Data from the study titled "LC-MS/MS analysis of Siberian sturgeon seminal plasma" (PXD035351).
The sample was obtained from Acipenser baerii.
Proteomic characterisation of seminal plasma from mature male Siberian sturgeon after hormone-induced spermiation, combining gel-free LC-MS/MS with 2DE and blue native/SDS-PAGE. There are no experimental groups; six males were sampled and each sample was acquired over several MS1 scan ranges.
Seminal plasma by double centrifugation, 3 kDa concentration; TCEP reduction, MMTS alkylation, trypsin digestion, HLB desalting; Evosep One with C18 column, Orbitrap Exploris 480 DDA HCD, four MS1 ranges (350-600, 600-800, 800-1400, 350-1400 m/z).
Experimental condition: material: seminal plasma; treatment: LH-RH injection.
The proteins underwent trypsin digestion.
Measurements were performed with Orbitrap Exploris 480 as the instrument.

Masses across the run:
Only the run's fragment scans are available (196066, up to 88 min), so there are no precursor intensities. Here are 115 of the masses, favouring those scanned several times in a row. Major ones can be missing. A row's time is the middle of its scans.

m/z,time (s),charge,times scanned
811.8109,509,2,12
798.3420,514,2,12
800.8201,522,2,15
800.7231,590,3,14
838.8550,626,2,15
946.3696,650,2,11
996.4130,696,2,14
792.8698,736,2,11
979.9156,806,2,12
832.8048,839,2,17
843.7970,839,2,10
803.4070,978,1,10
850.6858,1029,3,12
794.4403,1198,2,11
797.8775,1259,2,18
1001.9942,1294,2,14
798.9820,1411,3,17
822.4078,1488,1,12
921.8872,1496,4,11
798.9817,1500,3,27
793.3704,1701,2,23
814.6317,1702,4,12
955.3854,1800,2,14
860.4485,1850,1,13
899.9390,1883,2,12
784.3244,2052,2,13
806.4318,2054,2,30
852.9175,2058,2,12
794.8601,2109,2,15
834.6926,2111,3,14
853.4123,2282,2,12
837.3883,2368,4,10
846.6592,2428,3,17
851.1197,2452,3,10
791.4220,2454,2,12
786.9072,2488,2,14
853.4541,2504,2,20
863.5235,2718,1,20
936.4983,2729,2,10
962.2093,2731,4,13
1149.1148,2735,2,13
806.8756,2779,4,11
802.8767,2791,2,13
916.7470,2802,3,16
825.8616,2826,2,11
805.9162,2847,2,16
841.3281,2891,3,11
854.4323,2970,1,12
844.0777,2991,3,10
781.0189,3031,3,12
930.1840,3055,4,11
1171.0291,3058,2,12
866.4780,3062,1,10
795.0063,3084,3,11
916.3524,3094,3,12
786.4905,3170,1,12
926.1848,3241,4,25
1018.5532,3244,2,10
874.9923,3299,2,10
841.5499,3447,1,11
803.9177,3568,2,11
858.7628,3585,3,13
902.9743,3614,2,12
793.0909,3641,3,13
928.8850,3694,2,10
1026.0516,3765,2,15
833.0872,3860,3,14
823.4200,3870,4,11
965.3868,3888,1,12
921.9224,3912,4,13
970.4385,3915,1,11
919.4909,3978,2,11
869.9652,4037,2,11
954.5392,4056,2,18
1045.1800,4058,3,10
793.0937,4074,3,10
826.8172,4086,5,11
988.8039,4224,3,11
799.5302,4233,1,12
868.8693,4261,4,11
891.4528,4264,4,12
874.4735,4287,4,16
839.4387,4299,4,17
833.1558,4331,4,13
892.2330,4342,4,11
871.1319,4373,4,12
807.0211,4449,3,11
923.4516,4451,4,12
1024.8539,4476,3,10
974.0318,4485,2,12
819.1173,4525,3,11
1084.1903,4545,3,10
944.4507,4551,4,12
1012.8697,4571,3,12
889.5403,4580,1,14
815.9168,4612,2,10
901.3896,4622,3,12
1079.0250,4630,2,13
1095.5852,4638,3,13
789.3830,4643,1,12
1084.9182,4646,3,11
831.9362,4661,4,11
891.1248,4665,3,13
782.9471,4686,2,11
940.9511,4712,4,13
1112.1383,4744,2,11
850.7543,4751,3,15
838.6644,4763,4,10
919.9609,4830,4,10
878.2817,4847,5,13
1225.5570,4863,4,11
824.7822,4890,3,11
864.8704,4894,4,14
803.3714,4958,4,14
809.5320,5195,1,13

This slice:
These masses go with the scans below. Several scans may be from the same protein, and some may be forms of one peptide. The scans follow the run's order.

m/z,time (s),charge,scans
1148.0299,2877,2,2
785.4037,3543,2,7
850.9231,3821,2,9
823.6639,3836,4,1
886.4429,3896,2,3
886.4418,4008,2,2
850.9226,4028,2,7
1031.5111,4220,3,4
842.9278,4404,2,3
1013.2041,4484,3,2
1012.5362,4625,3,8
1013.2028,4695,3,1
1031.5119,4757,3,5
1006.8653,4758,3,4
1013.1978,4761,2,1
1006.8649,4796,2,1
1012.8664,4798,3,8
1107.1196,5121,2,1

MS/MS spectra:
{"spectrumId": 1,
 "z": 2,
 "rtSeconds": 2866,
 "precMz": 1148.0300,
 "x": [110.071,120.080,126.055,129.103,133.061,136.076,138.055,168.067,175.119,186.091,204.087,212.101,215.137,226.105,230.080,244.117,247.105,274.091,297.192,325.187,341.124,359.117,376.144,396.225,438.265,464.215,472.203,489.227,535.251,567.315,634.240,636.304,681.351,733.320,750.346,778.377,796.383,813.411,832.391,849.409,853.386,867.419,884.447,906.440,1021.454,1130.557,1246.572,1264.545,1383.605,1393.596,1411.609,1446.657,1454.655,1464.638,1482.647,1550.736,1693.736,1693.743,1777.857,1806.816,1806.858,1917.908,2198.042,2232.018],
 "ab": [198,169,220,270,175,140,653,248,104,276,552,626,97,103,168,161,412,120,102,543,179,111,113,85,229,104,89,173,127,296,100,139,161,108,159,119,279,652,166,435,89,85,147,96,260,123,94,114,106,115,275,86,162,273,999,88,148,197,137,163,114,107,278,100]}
Marked peaks: 120.080 = immonium F; 133.061 = y1; 136.076 = immonium Y; 230.080 = y2-17; 247.105 = y2; 325.187 = internal-PNI; 359.117 = y3-17; 376.144 = y3; 396.225 = internal-APNI; 464.215 = b4; 472.203 = y4-17; 489.227 = y4; 535.251 = b5; 567.315 = internal-PNILE; 636.304 = b6; 733.320 = b7-17; 750.346 = b7; 796.383 = y7-17; 813.411 = y7; 832.391 = b8-17; 849.409 = b8; 867.419 = y8-17; 884.447 = y8; 906.440 = b9; 1021.454 = b10; 1264.545 = b13; 1393.596 = b14-18; 1411.609 = b14; 1446.657 = y14; 1454.655 = a15; 1464.638 = b15-18; 1482.647 = b15; 1693.743 = b17; 1806.816 = b18
Suggested sequence: YGKDATNVGDEGGFAPNILENN (confident)
From: phosphopyruvate hydratase (ENO3, A0AAD8CMU5, Acipenser oxyrinchus)

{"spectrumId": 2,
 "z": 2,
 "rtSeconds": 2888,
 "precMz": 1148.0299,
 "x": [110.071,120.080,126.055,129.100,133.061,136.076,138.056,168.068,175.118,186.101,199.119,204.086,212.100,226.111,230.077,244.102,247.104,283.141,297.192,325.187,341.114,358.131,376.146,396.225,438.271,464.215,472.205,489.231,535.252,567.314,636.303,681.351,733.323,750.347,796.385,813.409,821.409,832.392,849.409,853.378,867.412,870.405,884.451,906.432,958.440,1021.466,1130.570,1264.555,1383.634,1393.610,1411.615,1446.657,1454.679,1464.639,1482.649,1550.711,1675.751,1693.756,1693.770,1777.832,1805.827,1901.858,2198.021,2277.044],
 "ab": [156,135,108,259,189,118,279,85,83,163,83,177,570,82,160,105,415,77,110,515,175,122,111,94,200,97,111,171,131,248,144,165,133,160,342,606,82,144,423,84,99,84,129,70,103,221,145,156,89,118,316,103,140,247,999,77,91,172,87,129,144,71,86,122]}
Same precursor as scan 1 and at about the same time. Recurring here: scan 1's b17, y1, y2, y3, y4, y7, y8 and y14.
Marked peaks: 120.080 = immonium F; 133.061 = y1; 136.076 = immonium Y; 230.077 = y2-17; 247.104 = y2; 283.141 = internal-APN; 325.187 = internal-PNI; 358.131 = y3-18; 376.146 = y3; 396.225 = internal-APNI; 438.271 = internal-PNIL; 464.215 = b4; 472.205 = y4-17; 489.231 = y4; 535.252 = b5; 567.314 = internal-PNILE; 636.303 = b6; 733.323 = b7-17; 750.347 = b7; 796.385 = y7-17; 813.409 = y7; 832.392 = b8-17; 849.409 = b8; 867.412 = y8-17; 884.451 = y8; 906.432 = b9; 1021.466 = b10; 1264.555 = b13; 1393.610 = b14-18; 1411.615 = b14; 1446.657 = y14; 1464.639 = b15-18; 1482.649 = b15; 1675.751 = b17-18; 1693.756 = b17
Suggested sequence: YGKDATNVGDEGGFAPNILENN (confident)
From: phosphopyruvate hydratase (ENO3, A0AAD8CMU5, Acipenser oxyrinchus)

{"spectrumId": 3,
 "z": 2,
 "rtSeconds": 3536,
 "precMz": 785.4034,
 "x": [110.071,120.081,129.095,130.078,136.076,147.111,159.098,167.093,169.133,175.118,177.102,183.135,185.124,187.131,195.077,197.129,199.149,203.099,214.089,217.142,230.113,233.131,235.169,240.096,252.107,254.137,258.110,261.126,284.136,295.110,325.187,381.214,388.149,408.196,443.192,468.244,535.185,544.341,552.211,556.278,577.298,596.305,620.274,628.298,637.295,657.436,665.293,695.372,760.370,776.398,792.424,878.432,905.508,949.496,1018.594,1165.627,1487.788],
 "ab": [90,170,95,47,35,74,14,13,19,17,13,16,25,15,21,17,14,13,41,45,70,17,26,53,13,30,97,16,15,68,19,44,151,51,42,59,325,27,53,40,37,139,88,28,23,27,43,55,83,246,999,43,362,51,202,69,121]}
Marked peaks: 120.081 = immonium F; 147.111 = y1; 169.133 = internal-PV-28; 197.129 = internal-PV; 230.113 = a2; 233.131 = internal-M(ox)I-28; 240.096 = b2-18; 258.110 = b2; 261.126 = internal-M(ox)I; 295.110 = internal-FM(ox); 325.187 = internal-PVGA; 381.214 = y3; 388.149 = b3-17; 408.196 = internal-FM(ox)I; 468.244 = y4; 535.185 = b4-17; 552.211 = b4; 596.305 = y6; 665.293 = b5; 695.372 = y7; 760.370 = b6-18; 776.398 = precursor-18(2+); 792.424 = y8; 905.508 = y9; 1018.594 = y10; 1165.627 = y11
Suggested sequence: QEFM(ox)ILPVGASSFK (confident)
From: phosphopyruvate hydratase (ENO3, A0AAD8CMU5, Acipenser oxyrinchus)

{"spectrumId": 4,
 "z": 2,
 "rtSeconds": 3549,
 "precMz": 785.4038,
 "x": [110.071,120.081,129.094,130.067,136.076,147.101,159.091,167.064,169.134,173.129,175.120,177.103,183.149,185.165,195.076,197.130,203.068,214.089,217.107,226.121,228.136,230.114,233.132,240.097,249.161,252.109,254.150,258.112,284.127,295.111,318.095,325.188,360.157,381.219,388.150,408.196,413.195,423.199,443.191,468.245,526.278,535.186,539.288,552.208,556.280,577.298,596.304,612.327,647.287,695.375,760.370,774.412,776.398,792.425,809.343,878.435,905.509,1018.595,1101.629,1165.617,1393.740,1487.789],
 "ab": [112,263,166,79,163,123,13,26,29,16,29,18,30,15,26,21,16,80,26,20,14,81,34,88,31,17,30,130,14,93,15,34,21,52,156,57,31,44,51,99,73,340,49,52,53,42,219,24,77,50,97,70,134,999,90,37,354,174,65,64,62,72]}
Same precursor as scan 3 and at about the same time. Shared peaks include that scan's y3, y4, y6, y7, y8, y9, y10 and y11.
Marked peaks: 120.081 = immonium F; 169.134 = internal-PV-28; 197.130 = internal-PV; 228.136 = internal-VGA; 230.114 = a2; 240.097 = b2-18; 254.150 = internal-PVG; 258.112 = b2; 295.111 = internal-FM(ox); 325.188 = internal-PVGA; 381.219 = y3; 388.150 = b3-17; 408.196 = internal-FM(ox)I; 468.245 = y4; 535.186 = b4-17; 539.288 = y5; 552.208 = b4; 596.304 = y6; 647.287 = b5-18; 695.375 = y7; 760.370 = b6-18; 774.412 = y8-18; 776.398 = precursor-18(2+); 792.425 = y8; 905.509 = y9; 1018.595 = y10; 1101.629 = y11-64; 1165.617 = y11
Suggested sequence: QEFM(ox)ILPVGASSFK (confident)
From: phosphopyruvate hydratase (ENO3, A0AAD8CMU5, Acipenser oxyrinchus)

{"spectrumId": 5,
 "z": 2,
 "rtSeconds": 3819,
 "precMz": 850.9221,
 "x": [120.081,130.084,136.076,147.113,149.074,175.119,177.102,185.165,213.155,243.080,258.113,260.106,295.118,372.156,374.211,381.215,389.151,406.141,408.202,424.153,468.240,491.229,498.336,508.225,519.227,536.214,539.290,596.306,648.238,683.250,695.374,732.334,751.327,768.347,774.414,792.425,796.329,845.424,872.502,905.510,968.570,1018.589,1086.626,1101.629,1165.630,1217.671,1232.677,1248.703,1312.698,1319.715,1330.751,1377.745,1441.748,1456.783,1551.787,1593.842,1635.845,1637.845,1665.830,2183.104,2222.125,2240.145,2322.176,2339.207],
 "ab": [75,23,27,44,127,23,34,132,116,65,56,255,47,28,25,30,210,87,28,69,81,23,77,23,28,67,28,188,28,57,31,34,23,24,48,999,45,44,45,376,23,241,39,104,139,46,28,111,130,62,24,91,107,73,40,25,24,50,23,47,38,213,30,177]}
Relative to scan 4, this peptide measures about 131.04 Da heavier. The peaks in common include that scan's y4, y5, y6, y7, y8, y9, y10 and y11. Moved by the same mass: scan 4's b2 to 389.151 (b3 here), b4 to 683.250 (b5 here).
Marked peaks: 120.081 = immonium F; 130.084 = y1-17; 147.113 = y1; 243.080 = b2-17; 260.106 = b2; 374.211 = internal-M(ox)IL; 381.215 = y3; 389.151 = b3; 406.141 = internal-EFM(ox)-18; 424.153 = internal-EFM(ox); 468.240 = y4; 508.225 = a4; 536.214 = b4; 539.290 = y5; 596.306 = y6; 683.250 = b5; 695.374 = y7; 732.334 = b6-64; 768.347 = a6; 774.414 = y8-18; 792.425 = y8; 796.329 = b6; 845.424 = b7-64; 905.510 = y9; 1018.589 = y10; 1101.629 = y11-64; 1165.630 = y11; 1248.703 = y12-64; 1312.698 = y12; 1377.745 = y13-64; 1441.748 = y13; 1551.787 = y14-18
Suggested sequence: MQEFM(ox)ILPVGASSFK (confident)
From: phosphopyruvate hydratase (ENO3, A0AAD8CMU5, Acipenser oxyrinchus)

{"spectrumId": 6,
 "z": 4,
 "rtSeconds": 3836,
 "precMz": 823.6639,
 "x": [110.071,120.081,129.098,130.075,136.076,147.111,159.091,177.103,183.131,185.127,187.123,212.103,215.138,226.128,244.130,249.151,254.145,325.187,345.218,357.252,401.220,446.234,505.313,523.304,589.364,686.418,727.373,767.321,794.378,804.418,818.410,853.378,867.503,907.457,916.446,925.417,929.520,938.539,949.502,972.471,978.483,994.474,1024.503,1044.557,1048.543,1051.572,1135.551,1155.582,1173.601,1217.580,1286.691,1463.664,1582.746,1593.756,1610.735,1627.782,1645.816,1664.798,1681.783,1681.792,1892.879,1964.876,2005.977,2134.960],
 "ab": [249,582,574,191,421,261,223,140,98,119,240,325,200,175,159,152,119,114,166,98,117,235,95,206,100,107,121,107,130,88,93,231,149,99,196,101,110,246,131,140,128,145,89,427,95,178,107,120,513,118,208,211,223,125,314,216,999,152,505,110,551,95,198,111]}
Marked peaks: 120.081 = immonium F; 136.076 = immonium Y; 147.111 = y1; 325.187 = internal-PNI; 818.410 = b8-17; 929.520 = y8; 994.474 = b20-18(2+); 1044.557 = y9; 1048.543 = b10; 1155.582 = y10-18; 1173.601 = y10; 1286.691 = y11; 1463.664 = b15; 1582.746 = a16; 1610.735 = b16; 1681.783 = b17; 1892.879 = b19; 2005.977 = b20
Suggested sequence: AKYGKDATNVGDEGGFAPNILEN(deam)NEALELLK (likely) or AKYGKDATNVGDEGGFAPNILENN(deam)EALELLK (unlikely)
From: phosphopyruvate hydratase (ENO3, A0AAD8CMU5, Acipenser oxyrinchus)

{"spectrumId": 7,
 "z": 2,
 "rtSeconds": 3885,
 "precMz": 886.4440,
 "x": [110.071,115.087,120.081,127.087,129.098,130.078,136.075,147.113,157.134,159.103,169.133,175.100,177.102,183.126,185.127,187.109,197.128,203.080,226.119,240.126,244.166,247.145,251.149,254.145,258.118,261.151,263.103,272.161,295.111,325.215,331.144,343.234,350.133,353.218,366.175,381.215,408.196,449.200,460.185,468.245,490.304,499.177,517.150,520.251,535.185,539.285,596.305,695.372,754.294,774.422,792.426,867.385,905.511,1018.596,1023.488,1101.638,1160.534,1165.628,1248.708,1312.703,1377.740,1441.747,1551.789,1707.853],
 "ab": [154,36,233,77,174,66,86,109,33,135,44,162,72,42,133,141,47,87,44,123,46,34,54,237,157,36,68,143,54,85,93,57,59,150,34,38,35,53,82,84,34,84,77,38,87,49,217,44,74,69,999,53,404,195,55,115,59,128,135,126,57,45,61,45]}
Compared with scan 5, the neutral mass is about 71.04 Da heavier. Shared peaks include that scan's y6, y7, y8, y9, y10, y11, y12 and y13. Shifted by that mass: that scan's b2 to 331.144 (b3 here), b3 to 460.185 (b4 here), b5 to 754.294 (b6 here), b6 to 867.385 (b7 here).
Marked peaks: 120.081 = immonium F; 147.113 = y1; 169.133 = internal-PV-28; 197.128 = internal-PV; 295.111 = internal-FM(ox); 331.144 = b3; 381.215 = y3; 408.196 = internal-FM(ox)I; 460.185 = b4; 468.245 = y4; 539.285 = y5; 596.305 = y6; 695.372 = y7; 754.294 = b6; 774.422 = y8-18; 792.426 = y8; 867.385 = b7; 905.511 = y9; 1018.596 = y10; 1101.638 = y11-64; 1165.628 = y11; 1248.708 = y12-64; 1312.703 = y12; 1377.740 = y13-64; 1441.747 = y13; 1551.789 = y14-18
Suggested sequence: AMQEFM(ox)ILPVGASSFK (confident)
From: phosphopyruvate hydratase (ENO3, A0AAD8CMU5, Acipenser oxyrinchus)

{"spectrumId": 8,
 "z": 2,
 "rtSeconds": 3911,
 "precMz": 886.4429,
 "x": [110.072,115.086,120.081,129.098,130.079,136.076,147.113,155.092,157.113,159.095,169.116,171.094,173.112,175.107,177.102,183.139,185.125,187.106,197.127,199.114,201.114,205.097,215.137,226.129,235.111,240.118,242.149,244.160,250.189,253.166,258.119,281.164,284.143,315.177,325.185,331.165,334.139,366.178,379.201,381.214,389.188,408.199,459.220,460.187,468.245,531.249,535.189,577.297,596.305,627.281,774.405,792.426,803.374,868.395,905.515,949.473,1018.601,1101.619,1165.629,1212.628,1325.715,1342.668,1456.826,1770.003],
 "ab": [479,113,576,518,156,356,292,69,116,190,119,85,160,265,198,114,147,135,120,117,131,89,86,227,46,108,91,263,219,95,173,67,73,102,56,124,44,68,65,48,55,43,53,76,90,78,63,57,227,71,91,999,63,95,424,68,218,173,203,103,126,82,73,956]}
The same precursor as scan 7 and at about the same time. The peaks in common include scan 7's y1, y3, y4, y6, y8, y9, y10 and y11.
Marked peaks: 120.081 = immonium F; 147.113 = y1; 325.185 = internal-PVGA; 381.214 = y3; 408.199 = internal-FM(ox)I; 460.187 = b4; 468.245 = y4; 596.305 = y6; 792.426 = y8; 803.374 = b7-64; 905.515 = y9; 1018.601 = y10; 1165.629 = y11
Suggested sequence: AMQEFM(ox)ILPVGASSFK (confident)
From: phosphopyruvate hydratase (ENO3, A0AAD8CMU5, Acipenser oxyrinchus)

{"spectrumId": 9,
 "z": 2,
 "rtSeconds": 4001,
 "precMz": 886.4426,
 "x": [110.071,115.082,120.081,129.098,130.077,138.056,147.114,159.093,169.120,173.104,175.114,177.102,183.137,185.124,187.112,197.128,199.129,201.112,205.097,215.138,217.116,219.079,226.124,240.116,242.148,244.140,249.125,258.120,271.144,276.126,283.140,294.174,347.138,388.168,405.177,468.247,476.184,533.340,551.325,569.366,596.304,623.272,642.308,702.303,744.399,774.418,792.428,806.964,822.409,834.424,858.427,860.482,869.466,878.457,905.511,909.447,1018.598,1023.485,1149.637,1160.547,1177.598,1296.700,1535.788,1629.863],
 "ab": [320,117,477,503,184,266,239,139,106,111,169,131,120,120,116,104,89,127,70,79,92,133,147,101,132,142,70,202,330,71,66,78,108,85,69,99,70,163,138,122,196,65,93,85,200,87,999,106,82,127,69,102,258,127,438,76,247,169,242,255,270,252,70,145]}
Same precursor as scan 8. A modification may sit on another residue here, which would move the fragments between the two sites. Recurring here: that scan's y1, y4, y6, y8, y9 and y10.
Marked peaks: 120.081 = immonium F; 147.114 = y1; 219.079 = b2; 283.140 = b3-64; 347.138 = b3; 405.177 = internal-QEF; 468.247 = y4; 476.184 = b4; 596.304 = y6; 774.418 = y8-18; 792.428 = y8; 905.511 = y9; 1018.598 = y10; 1149.637 = y11; 1296.700 = y12; 1535.788 = y14-18
Suggested sequence: AM(ox)QEFMILPVGASSFK (confident)
From: phosphopyruvate hydratase (ENO3, A0AAD8CMU5, Acipenser oxyrinchus)

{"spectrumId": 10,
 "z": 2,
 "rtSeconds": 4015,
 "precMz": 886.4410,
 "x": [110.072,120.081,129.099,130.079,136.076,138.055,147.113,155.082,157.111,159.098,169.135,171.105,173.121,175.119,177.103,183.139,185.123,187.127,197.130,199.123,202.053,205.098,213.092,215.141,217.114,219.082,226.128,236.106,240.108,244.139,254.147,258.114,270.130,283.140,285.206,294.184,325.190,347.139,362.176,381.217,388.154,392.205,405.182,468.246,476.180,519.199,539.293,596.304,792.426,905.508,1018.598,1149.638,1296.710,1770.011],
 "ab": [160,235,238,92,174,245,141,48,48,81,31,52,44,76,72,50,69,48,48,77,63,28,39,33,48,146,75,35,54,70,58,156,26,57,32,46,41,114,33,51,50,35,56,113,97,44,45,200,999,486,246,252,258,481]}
The same precursor as scan 9 and at about the same time. Recurring here: scan 9's y1, y4, y6, y8, y9, y10, y11 and y12.
Marked peaks: 120.081 = immonium F; 147.113 = y1; 155.082 = b2-64; 169.135 = internal-PV-28; 197.130 = internal-PV; 219.082 = b2; 283.140 = b3-64; 294.184 = y2; 325.190 = internal-PVGA; 347.139 = b3; 381.217 = y3; 392.205 = internal-FMI; 468.246 = y4; 476.180 = b4; 539.293 = y5; 596.304 = y6; 792.426 = y8; 905.508 = y9; 1018.598 = y10; 1149.638 = y11; 1296.710 = y12
Suggested sequence: AM(ox)QEFMILPVGASSFK (confident)
From: phosphopyruvate hydratase (ENO3, A0AAD8CMU5, Acipenser oxyrinchus)

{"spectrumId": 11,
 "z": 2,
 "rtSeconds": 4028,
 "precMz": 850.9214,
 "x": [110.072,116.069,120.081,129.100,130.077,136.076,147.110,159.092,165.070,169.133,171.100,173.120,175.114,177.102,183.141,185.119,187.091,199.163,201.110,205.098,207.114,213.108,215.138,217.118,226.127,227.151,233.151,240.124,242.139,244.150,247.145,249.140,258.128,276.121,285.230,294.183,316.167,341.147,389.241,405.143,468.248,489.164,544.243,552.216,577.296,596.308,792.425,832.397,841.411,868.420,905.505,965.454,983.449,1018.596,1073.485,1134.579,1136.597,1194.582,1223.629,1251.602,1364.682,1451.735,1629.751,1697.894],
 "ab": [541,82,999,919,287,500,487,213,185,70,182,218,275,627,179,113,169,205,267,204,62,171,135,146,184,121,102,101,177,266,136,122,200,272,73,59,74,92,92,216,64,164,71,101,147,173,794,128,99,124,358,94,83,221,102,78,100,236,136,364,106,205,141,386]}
Same precursor as scan 5, but 3 min later. A modification may sit on another residue here, which would move the fragments between the two sites. The peaks in common include that scan's y1, y4, y6, y8, y9 and y10.
Marked peaks: 120.081 = immonium F; 147.110 = y1; 294.183 = y2; 341.147 = b3-64; 405.143 = b3; 468.248 = y4; 552.216 = b4; 596.308 = y6; 792.425 = y8; 905.505 = y9; 1018.596 = y10
Suggested sequence: M(ox)QEFMILPVGASSFK (confident)
From: phosphopyruvate hydratase (ENO3, A0AAD8CMU5, Acipenser oxyrinchus)

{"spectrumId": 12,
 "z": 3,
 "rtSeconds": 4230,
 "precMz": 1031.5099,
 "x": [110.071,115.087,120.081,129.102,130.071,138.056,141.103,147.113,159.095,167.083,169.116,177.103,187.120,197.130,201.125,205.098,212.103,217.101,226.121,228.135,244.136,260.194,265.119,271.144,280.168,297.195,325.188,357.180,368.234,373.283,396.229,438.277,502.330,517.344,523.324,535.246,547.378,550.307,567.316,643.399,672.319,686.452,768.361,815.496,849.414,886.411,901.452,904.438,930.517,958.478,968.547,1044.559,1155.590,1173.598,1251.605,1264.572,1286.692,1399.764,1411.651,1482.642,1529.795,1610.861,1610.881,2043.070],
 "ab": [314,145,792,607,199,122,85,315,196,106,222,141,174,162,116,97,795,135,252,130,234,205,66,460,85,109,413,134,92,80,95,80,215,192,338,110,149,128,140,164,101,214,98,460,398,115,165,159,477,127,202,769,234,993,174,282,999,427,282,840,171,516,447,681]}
Relative to scan 1, the neutral mass is about 797.46 Da heavier. The peaks in common include scan 1's b5, b8 and b15. Moved by the same mass: scan 1's y1 to 930.517 (y8 here), y2 to 1044.559 (y9 here), y3 to 1173.598 (y10 here), y4 to 1286.692 (y11 here), y7 to 1610.861 (y14 here).
Marked peaks: 120.081 = immonium F; 129.102 = y1-18; 147.113 = y1; 177.103 = internal-GF-28; 205.098 = internal-GF; 212.103 = internal-PN; 228.135 = internal-NI; 260.194 = y2; 325.188 = internal-PNI; 357.180 = internal-LEN; 373.283 = y3; 502.330 = y4; 535.246 = b5; 567.316 = internal-PNILE; 686.452 = y6; 815.496 = y7; 849.414 = b8; 930.517 = y8; 1044.559 = y9; 1155.590 = y10-18; 1173.598 = y10; 1286.692 = y11; 1399.764 = y12; 1482.642 = b15; 1610.861 = y14
Suggested sequence: YGKDATNVGDEGGFAPNILENN(deam)EALELLK (probable)
From: phosphopyruvate hydratase (ENO3, A0AAD8CMU5, Acipenser oxyrinchus)

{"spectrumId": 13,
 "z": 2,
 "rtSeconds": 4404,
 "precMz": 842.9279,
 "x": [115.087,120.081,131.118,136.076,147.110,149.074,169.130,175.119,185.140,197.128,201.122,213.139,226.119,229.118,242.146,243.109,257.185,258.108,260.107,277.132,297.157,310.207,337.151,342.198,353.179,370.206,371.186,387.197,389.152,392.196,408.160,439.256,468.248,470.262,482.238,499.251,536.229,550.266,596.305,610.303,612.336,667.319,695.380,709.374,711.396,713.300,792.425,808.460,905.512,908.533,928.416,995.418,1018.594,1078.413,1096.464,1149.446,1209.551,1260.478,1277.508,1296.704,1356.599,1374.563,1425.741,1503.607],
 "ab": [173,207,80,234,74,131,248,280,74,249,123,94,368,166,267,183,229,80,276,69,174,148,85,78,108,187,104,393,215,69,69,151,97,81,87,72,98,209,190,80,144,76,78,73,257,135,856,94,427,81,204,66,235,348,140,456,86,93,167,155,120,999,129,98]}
Compared with scan 11, this peptide measures about 15.99 Da lighter. Shared peaks include scan 11's y4, y6, y8, y9 and y10. Shifted by that mass: that scan's b3 to 389.152.
Marked peaks: 120.081 = immonium F; 260.107 = b2; 389.152 = b3; 408.160 = internal-EFM; 468.248 = y4; 499.251 = internal-PVGASS; 596.305 = y6; 695.380 = y7; 792.425 = y8; 905.512 = y9; 1018.594 = y10; 1296.704 = y12; 1425.741 = y13
Suggested sequence: MQEFMILPVGASSFK (confident)
From: phosphopyruvate hydratase (ENO3, A0AAD8CMU5, Acipenser oxyrinchus)

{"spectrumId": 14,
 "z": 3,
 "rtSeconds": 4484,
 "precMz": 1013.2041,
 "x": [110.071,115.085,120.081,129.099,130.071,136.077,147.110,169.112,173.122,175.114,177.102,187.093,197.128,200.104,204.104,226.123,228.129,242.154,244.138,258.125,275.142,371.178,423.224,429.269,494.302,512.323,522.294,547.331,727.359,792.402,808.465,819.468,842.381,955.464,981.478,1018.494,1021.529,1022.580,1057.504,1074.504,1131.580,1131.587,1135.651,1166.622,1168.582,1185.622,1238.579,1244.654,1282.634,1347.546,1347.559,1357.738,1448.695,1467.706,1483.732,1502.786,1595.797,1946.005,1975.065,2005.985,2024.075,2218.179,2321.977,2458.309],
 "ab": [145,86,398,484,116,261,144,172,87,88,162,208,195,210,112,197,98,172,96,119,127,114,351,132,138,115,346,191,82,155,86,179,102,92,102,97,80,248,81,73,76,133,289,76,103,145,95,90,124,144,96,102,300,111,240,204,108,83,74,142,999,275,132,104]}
Marked peaks: 110.071 = immonium H; 120.081 = immonium F; 147.110 = y1; 187.093 = y4-17(2+); 792.402 = b8; 842.381 = y9; 955.464 = y10; 1018.494 = b10; 1131.580 = b11; 1168.582 = y12; 1244.654 = b12; 1357.738 = b13; 1483.732 = y15
Suggested sequence: HIADLAGNPELILPVPAFNVINGGSHAGN(deam)K via the M+1 peak (likely)
From: phosphopyruvate hydratase (ENO3, A0AAD8CMU5, Acipenser oxyrinchus), if the peptide is right

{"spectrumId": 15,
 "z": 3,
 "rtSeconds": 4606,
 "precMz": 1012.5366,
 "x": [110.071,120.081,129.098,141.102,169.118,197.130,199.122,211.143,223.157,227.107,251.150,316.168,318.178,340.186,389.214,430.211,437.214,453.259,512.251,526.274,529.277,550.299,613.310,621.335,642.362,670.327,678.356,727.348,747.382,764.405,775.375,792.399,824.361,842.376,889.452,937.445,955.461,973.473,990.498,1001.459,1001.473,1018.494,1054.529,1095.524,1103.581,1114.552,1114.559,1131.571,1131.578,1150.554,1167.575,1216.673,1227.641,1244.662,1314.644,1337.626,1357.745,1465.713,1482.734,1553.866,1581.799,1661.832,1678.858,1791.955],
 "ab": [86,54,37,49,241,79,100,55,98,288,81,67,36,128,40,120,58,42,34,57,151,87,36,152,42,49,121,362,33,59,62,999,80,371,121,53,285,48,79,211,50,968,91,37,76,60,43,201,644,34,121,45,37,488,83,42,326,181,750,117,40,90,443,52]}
Marked peaks: 110.071 = immonium H; 120.081 = immonium F; 197.130 = internal-PV; 211.143 = internal-LP; 223.157 = a2; 251.150 = b2; 316.168 = internal-PAF; 318.178 = y3; 340.186 = internal-PEL; 389.214 = y4; 430.211 = internal-PAFN; 437.214 = b4; 526.274 = y5; 529.277 = internal-PAFNV; 550.299 = b5; 613.310 = y6; 621.335 = b6; 642.362 = internal-PAFNVI; 670.327 = y7; 678.356 = b7; 727.348 = y8; 764.405 = a8; 775.375 = b8-17; 792.399 = b8; 824.361 = y9-17; 889.452 = b9; 937.445 = y10-17; 990.498 = a10; 1001.473 = b10-17; 1018.494 = b10; 1103.581 = a11; 1114.552 = b11-17; 1131.578 = b11; 1150.554 = y12-17; 1167.575 = y12; 1216.673 = a12; 1227.641 = b12-17; 1244.662 = b12; 1314.644 = y13; 1357.745 = b13; 1465.713 = y15-17; 1482.734 = y15; 1553.866 = b15; 1581.799 = y16; 1661.832 = y17-17; 1678.858 = y17; 1791.955 = y18
Suggested sequence: HIADLAGNPELILPVPAFNVINGGSHAGNK (confident)
From: phosphopyruvate hydratase (ENO3, A0AAD8CMU5, Acipenser oxyrinchus)

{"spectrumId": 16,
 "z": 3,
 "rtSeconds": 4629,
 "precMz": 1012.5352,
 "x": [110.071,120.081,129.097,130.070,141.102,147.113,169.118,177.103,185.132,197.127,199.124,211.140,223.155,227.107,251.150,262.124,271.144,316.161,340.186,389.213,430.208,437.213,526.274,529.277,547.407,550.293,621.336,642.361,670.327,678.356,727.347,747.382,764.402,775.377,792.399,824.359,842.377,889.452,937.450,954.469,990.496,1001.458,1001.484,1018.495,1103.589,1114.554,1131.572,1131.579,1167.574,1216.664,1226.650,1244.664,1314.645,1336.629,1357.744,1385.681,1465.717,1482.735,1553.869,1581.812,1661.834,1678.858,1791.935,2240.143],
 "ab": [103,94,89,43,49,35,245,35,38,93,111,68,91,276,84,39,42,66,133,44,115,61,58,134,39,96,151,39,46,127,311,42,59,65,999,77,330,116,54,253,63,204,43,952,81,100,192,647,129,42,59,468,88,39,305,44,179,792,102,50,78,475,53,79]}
The same precursor as scan 15 and at about the same time. Recurring here: scan 15's y7, y8, y12, y13, y15, y16, y17 and y18.
Marked peaks: 110.071 = immonium H; 120.081 = immonium F; 147.113 = y1; 197.127 = internal-PV; 223.155 = a2; 251.150 = b2; 340.186 = internal-PEL; 389.213 = y4; 430.208 = internal-PAFN; 437.213 = b4; 526.274 = y5; 529.277 = internal-PAFNV; 550.293 = b5; 621.336 = b6; 642.361 = internal-PAFNVI; 670.327 = y7; 678.356 = b7; 727.347 = y8; 764.402 = a8; 775.377 = b8-17; 792.399 = b8; 824.359 = y9-17; 889.452 = b9; 937.450 = y10-17; 954.469 = y10; 990.496 = a10; 1001.458 = b10-17; 1018.495 = b10; 1103.589 = a11; 1114.554 = b11-17; 1131.579 = b11; 1167.574 = y12; 1216.664 = a12; 1226.650 = b12-18; 1244.664 = b12; 1314.645 = y13; 1357.744 = b13; 1385.681 = y14; 1465.717 = y15-17; 1482.735 = y15; 1553.869 = b15; 1581.812 = y16; 1661.834 = y17-17; 1678.858 = y17; 1791.935 = y18
Suggested sequence: HIADLAGNPELILPVPAFNVINGGSHAGNK (confident)
From: phosphopyruvate hydratase (ENO3, A0AAD8CMU5, Acipenser oxyrinchus)

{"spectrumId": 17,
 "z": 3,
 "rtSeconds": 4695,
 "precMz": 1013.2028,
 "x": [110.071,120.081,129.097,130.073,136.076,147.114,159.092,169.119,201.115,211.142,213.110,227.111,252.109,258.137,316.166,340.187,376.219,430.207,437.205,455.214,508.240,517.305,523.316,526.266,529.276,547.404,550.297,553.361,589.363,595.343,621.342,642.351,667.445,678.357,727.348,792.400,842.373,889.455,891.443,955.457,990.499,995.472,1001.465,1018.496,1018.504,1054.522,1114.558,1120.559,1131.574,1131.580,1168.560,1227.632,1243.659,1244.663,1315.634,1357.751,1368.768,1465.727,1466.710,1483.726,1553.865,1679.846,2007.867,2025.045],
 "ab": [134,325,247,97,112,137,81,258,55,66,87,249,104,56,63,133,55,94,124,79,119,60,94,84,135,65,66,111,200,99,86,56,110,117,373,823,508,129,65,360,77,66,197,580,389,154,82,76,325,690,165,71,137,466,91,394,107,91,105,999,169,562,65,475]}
Marked peaks: 110.071 = immonium H; 120.081 = immonium F; 147.114 = y1; 211.142 = internal-LP; 316.166 = internal-PAF; 340.187 = internal-PEL; 430.207 = internal-PAFN; 526.266 = y5; 529.276 = internal-PAFNV; 550.297 = b5; 621.342 = b6; 678.357 = b7; 727.348 = y8; 792.400 = b8; 842.373 = y9; 889.455 = b9; 955.457 = y10; 990.499 = a10; 1001.465 = b10-17; 1018.496 = b10; 1054.522 = y11; 1114.558 = b11-17; 1131.580 = b11; 1168.560 = y12; 1227.632 = b12-17; 1244.663 = b12; 1315.634 = y13; 1357.751 = b13; 1465.727 = y15-18; 1466.710 = y15-17; 1483.726 = y15; 1553.865 = b15; 1679.846 = y17
Suggested sequence: HIADLAGNPELILPVPAFNVIN(deam)GGSHAGNK via the M+1 peak (probable)
From: phosphopyruvate hydratase (ENO3, A0AAD8CMU5, Acipenser oxyrinchus)

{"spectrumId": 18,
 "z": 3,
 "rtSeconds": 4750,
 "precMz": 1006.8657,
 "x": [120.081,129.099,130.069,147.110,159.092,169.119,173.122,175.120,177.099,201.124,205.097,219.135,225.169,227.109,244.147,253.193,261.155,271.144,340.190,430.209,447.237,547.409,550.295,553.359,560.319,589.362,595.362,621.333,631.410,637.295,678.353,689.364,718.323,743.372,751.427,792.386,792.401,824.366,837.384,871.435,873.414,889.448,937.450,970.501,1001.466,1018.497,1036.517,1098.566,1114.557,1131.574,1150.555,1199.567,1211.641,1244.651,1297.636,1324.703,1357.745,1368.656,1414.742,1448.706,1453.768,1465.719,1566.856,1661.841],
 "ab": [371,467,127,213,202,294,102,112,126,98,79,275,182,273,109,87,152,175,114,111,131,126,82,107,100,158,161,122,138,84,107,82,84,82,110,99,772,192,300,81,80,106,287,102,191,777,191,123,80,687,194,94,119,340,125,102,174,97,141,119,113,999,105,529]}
Relative to scan 16, the neutral mass is about 17.01 Da lighter. Shared peaks include scan 16's b7, b8, b9, b10, b11, b12, b13 and y1. Moved by the same mass: that scan's y10 to 937.450, y12 to 1150.555, y13 to 1297.636, y14 to 1368.656, y15 to 1465.719.
Marked peaks: 120.081 = immonium F; 147.110 = y1; 261.155 = y2; 430.209 = internal-PAFN; 550.295 = b5; 621.333 = b6; 678.353 = b7; 792.401 = b8; 824.366 = y9; 871.435 = b9-18; 889.448 = b9; 937.450 = y10; 1001.466 = b10-17; 1018.497 = b10; 1036.517 = y11; 1114.557 = b11-17; 1131.574 = b11; 1150.555 = y12; 1244.651 = b12; 1297.636 = y13; 1357.745 = b13; 1368.656 = y14; 1448.706 = y15-17; 1465.719 = y15; 1661.841 = y17
Suggested sequence: HIADLAGNPELILPVPAFNVIN(-nh3)GGSHAGNK (possible) or HIADLAGNPELILPVPAFNVINGGSHAGN(-nh3)K (unlikely)
From: phosphopyruvate hydratase (ENO3, A0AAD8CMU5, Acipenser oxyrinchus), if the peptide is right

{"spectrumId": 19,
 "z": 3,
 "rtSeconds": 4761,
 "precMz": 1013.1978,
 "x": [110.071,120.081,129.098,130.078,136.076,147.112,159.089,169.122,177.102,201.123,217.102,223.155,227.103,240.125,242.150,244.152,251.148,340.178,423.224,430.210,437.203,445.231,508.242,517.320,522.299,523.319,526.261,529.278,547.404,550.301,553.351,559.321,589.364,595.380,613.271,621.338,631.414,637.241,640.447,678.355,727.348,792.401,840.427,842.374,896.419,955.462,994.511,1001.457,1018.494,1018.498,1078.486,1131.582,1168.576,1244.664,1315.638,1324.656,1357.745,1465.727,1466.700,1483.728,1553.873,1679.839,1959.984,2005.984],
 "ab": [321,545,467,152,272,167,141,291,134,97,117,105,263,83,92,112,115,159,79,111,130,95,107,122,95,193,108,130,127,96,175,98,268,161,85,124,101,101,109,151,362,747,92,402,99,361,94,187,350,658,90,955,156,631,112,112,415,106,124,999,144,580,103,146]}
Marked peaks: 110.071 = immonium H; 120.081 = immonium F; 147.112 = y1; 223.155 = a2; 227.103 = internal-PE; 242.150 = internal-LAG; 251.148 = b2; 430.210 = internal-PAFN; 445.231 = b9(2+); 529.278 = internal-PAFNV; 550.301 = b5; 621.338 = b6; 678.355 = b7; 727.348 = y8; 792.401 = b8; 840.427 = y17(2+); 842.374 = y9; 955.462 = y10; 1001.457 = b10-17; 1018.494 = b10; 1131.582 = b11; 1168.576 = y12; 1244.664 = b12; 1315.638 = y13; 1357.745 = b13; 1465.727 = y15-18; 1466.700 = y15-17; 1483.728 = y15; 1553.873 = b15; 1679.839 = y17
Suggested sequence: HIADLAGNPELILPVPAFNVIN(deam)GGSHAGNK via the M+1 peak (probable)
From: phosphopyruvate hydratase (ENO3, A0AAD8CMU5, Acipenser oxyrinchus)

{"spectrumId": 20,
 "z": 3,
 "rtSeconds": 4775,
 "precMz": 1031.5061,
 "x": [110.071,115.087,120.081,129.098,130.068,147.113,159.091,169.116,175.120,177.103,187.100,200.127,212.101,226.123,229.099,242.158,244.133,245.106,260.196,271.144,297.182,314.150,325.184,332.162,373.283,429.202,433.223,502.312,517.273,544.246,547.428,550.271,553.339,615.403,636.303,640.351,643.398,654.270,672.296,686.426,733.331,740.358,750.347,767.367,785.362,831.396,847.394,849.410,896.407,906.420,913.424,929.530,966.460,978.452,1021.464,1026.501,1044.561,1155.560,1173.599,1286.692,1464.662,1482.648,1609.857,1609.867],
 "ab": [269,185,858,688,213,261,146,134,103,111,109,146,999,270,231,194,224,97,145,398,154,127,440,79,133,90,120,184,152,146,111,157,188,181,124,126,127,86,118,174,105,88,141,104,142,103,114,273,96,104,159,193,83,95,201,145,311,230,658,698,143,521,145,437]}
Same precursor as scan 12, but 9 min later. A modification may sit on another residue here, which would move the fragments between the two sites. Shared peaks include that scan's b8, b15, y1, y2, y3, y9, y10 and y11.
Marked peaks: 120.081 = immonium F; 147.113 = y1; 260.196 = y2; 332.162 = b3-17; 373.283 = y3; 615.403 = y5; 636.303 = b6; 750.347 = b7; 831.396 = b8-18; 849.410 = b8; 906.420 = b9; 929.530 = y8; 1021.464 = b10; 1044.561 = y9; 1173.599 = y10; 1286.692 = y11; 1464.662 = b15-18; 1482.648 = b15
Suggested sequence: YGKDATNVGDEGGFAPNILEN(deam)NEALELLK (probable)
From: phosphopyruvate hydratase (ENO3, A0AAD8CMU5, Acipenser oxyrinchus)

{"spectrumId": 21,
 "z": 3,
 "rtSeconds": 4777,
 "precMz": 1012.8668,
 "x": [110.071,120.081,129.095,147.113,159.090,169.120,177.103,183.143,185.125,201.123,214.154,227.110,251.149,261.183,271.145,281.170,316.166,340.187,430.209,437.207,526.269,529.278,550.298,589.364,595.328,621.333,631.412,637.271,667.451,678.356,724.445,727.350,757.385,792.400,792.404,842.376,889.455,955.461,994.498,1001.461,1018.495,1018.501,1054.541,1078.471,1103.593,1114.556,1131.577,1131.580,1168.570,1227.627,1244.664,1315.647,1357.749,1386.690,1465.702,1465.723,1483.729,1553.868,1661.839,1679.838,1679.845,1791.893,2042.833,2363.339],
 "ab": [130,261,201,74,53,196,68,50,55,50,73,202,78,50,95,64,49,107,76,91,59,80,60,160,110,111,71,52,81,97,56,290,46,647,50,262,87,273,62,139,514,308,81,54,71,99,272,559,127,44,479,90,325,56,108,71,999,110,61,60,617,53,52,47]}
Compared with scan 15, this peptide measures about 0.99 Da heavier. The peaks in common include that scan's b9, b10, b11, b12, b13, b15, y5 and y8. Shifted by that mass: scan 15's y12 to 1168.570, y13 to 1315.647, y15 to 1483.729, y17 to 1679.845.
Marked peaks: 110.071 = immonium H; 120.081 = immonium F; 147.113 = y1; 251.149 = b2; 316.166 = internal-PAF; 340.187 = internal-PEL; 430.209 = internal-PAFN; 526.269 = y5; 529.278 = internal-PAFNV; 550.298 = b5; 621.333 = b6; 678.356 = b7; 727.350 = y8; 792.400 = b8; 842.376 = y9; 889.455 = b9; 955.461 = y10; 1001.461 = b10-17; 1018.495 = b10; 1114.556 = b11-17; 1131.580 = b11; 1168.570 = y12; 1227.627 = b12-17; 1244.664 = b12; 1315.647 = y13; 1357.749 = b13; 1386.690 = y14; 1465.723 = y15-18; 1483.729 = y15; 1553.868 = b15; 1661.839 = y17-18; 1679.845 = y17
Suggested sequence: HIADLAGNPELILPVPAFNVIN(deam)GGSHAGNK (confident)
From: phosphopyruvate hydratase (ENO3, A0AAD8CMU5, Acipenser oxyrinchus)

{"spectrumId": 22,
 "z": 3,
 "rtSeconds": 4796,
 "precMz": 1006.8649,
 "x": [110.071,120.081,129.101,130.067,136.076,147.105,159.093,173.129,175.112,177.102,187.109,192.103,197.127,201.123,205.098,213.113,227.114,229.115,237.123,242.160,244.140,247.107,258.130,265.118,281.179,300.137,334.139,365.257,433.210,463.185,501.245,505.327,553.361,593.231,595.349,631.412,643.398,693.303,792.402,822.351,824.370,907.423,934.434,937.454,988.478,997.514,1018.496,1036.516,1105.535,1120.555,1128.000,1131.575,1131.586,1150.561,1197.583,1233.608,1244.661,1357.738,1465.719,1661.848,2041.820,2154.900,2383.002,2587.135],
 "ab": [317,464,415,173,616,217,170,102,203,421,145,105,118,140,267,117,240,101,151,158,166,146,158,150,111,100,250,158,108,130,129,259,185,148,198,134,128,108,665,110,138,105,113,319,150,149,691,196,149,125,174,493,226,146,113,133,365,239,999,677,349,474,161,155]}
Marked peaks: 110.071 = immonium H; 120.081 = immonium F; 129.101 = y1-18; 501.245 = b10-17(2+); 693.303 = y8-17; 792.402 = b8; 824.370 = y9; 937.454 = y10; 1018.496 = b10; 1036.516 = y11; 1131.575 = b11; 1150.561 = y12; 1244.661 = b12; 1357.738 = b13; 1465.719 = y15; 1661.848 = y17
Suggested sequence: HIADLAGNPELILPVPAFNVINGGSHAGN(-nh3)K (unlikely) or HIADLAGNPELILPVPAFNVIN(-nh3)GGSHAGNK (unlikely)
From: phosphopyruvate hydratase (ENO3, A0AAD8CMU5, Acipenser oxyrinchus), if the peptide is right

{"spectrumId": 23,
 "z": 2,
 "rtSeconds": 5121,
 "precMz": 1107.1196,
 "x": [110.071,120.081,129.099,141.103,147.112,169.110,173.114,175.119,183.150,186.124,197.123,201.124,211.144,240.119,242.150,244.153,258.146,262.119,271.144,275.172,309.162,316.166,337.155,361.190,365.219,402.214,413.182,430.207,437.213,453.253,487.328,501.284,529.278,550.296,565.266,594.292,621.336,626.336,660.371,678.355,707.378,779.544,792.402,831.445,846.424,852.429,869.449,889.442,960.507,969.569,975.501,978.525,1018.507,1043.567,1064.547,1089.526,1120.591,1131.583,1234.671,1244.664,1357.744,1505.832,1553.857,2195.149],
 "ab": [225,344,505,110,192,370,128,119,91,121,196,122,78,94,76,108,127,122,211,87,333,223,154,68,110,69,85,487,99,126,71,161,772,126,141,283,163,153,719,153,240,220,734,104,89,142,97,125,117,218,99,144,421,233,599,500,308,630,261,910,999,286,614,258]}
Relative to scan 16, this peptide measures about 822.36 Da lighter. Shared peaks include scan 16's b7, b8, b9, b10, b11, b12, b13 and b15. Moved by the same mass: scan 16's y15 to 660.371 (y6 here), y18 to 969.569 (y9 here).
Marked peaks: 110.071 = immonium H; 120.081 = immonium F; 242.150 = internal-LAG; 316.166 = internal-PAF; 365.219 = internal-PVPA; 430.207 = internal-PAFN; 437.213 = b4; 529.278 = internal-PAFNV; 550.296 = b5; 621.336 = b6; 660.371 = y6; 678.355 = b7; 792.402 = b8; 889.442 = b9; 969.569 = y9; 1018.507 = b10; 1131.583 = b11; 1244.664 = b12; 1357.744 = b13; 1553.857 = b15
Suggested sequence: HIADLAGNPELILPVPAFNVI (confident)
From: phosphopyruvate hydratase (ENO3, A0AAD8CMU5, Acipenser oxyrinchus)

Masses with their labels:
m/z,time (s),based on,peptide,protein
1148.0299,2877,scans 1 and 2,YGKDATNVGDEGGFAPNILENN,ENO3
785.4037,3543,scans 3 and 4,QEFM(ox)ILPVGASSFK,ENO3
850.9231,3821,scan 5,MQEFM(ox)ILPVGASSFK,ENO3
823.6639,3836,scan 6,AKYGKDATNVGDEGGFAPNILEN(deam)NEALELLK (site uncertain),ENO3
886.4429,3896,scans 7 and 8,AMQEFM(ox)ILPVGASSFK,ENO3
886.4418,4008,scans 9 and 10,AM(ox)QEFMILPVGASSFK,ENO3
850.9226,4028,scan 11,M(ox)QEFMILPVGASSFK,ENO3
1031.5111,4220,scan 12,YGKDATNVGDEGGFAPNILENN(deam)EALELLK,ENO3
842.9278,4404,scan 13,MQEFMILPVGASSFK,ENO3
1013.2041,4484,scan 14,HIADLAGNPELILPVPAFNVINGGSHAGN(deam)K via the M+1 peak (uncertain),"ENO3, if the peptide is right"
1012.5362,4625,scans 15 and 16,HIADLAGNPELILPVPAFNVINGGSHAGNK,ENO3
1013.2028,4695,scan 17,HIADLAGNPELILPVPAFNVIN(deam)GGSHAGNK via the M+1 peak,ENO3
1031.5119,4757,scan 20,YGKDATNVGDEGGFAPNILEN(deam)NEALELLK,ENO3
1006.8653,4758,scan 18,HIADLAGNPELILPVPAFNVIN(-nh3)GGSHAGNK (uncertain),"ENO3, if the peptide is right"
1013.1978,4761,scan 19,HIADLAGNPELILPVPAFNVIN(deam)GGSHAGNK via the M+1 peak,ENO3
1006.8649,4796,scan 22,HIADLAGNPELILPVPAFNVINGGSHAGN(-nh3)K (only a guess),"ENO3, if the peptide is right"
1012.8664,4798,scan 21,HIADLAGNPELILPVPAFNVIN(deam)GGSHAGNK,ENO3
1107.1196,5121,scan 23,HIADLAGNPELILPVPAFNVI,ENO3

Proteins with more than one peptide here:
- Scans 1, 2, 3, 4, 5, 6, 7, 8, 9, 10, 11, 12, 13, 15, 16, 17, 19, 20, 21 and 23: 8 peptides of phosphopyruvate hydratase (ENO3, A0AAD8CMU5, Acipenser oxyrinchus). These scans cover residues 133-162, 164-179 and 198-228 of its 434 residues. Scans 14, 18 and 22 may belong here too.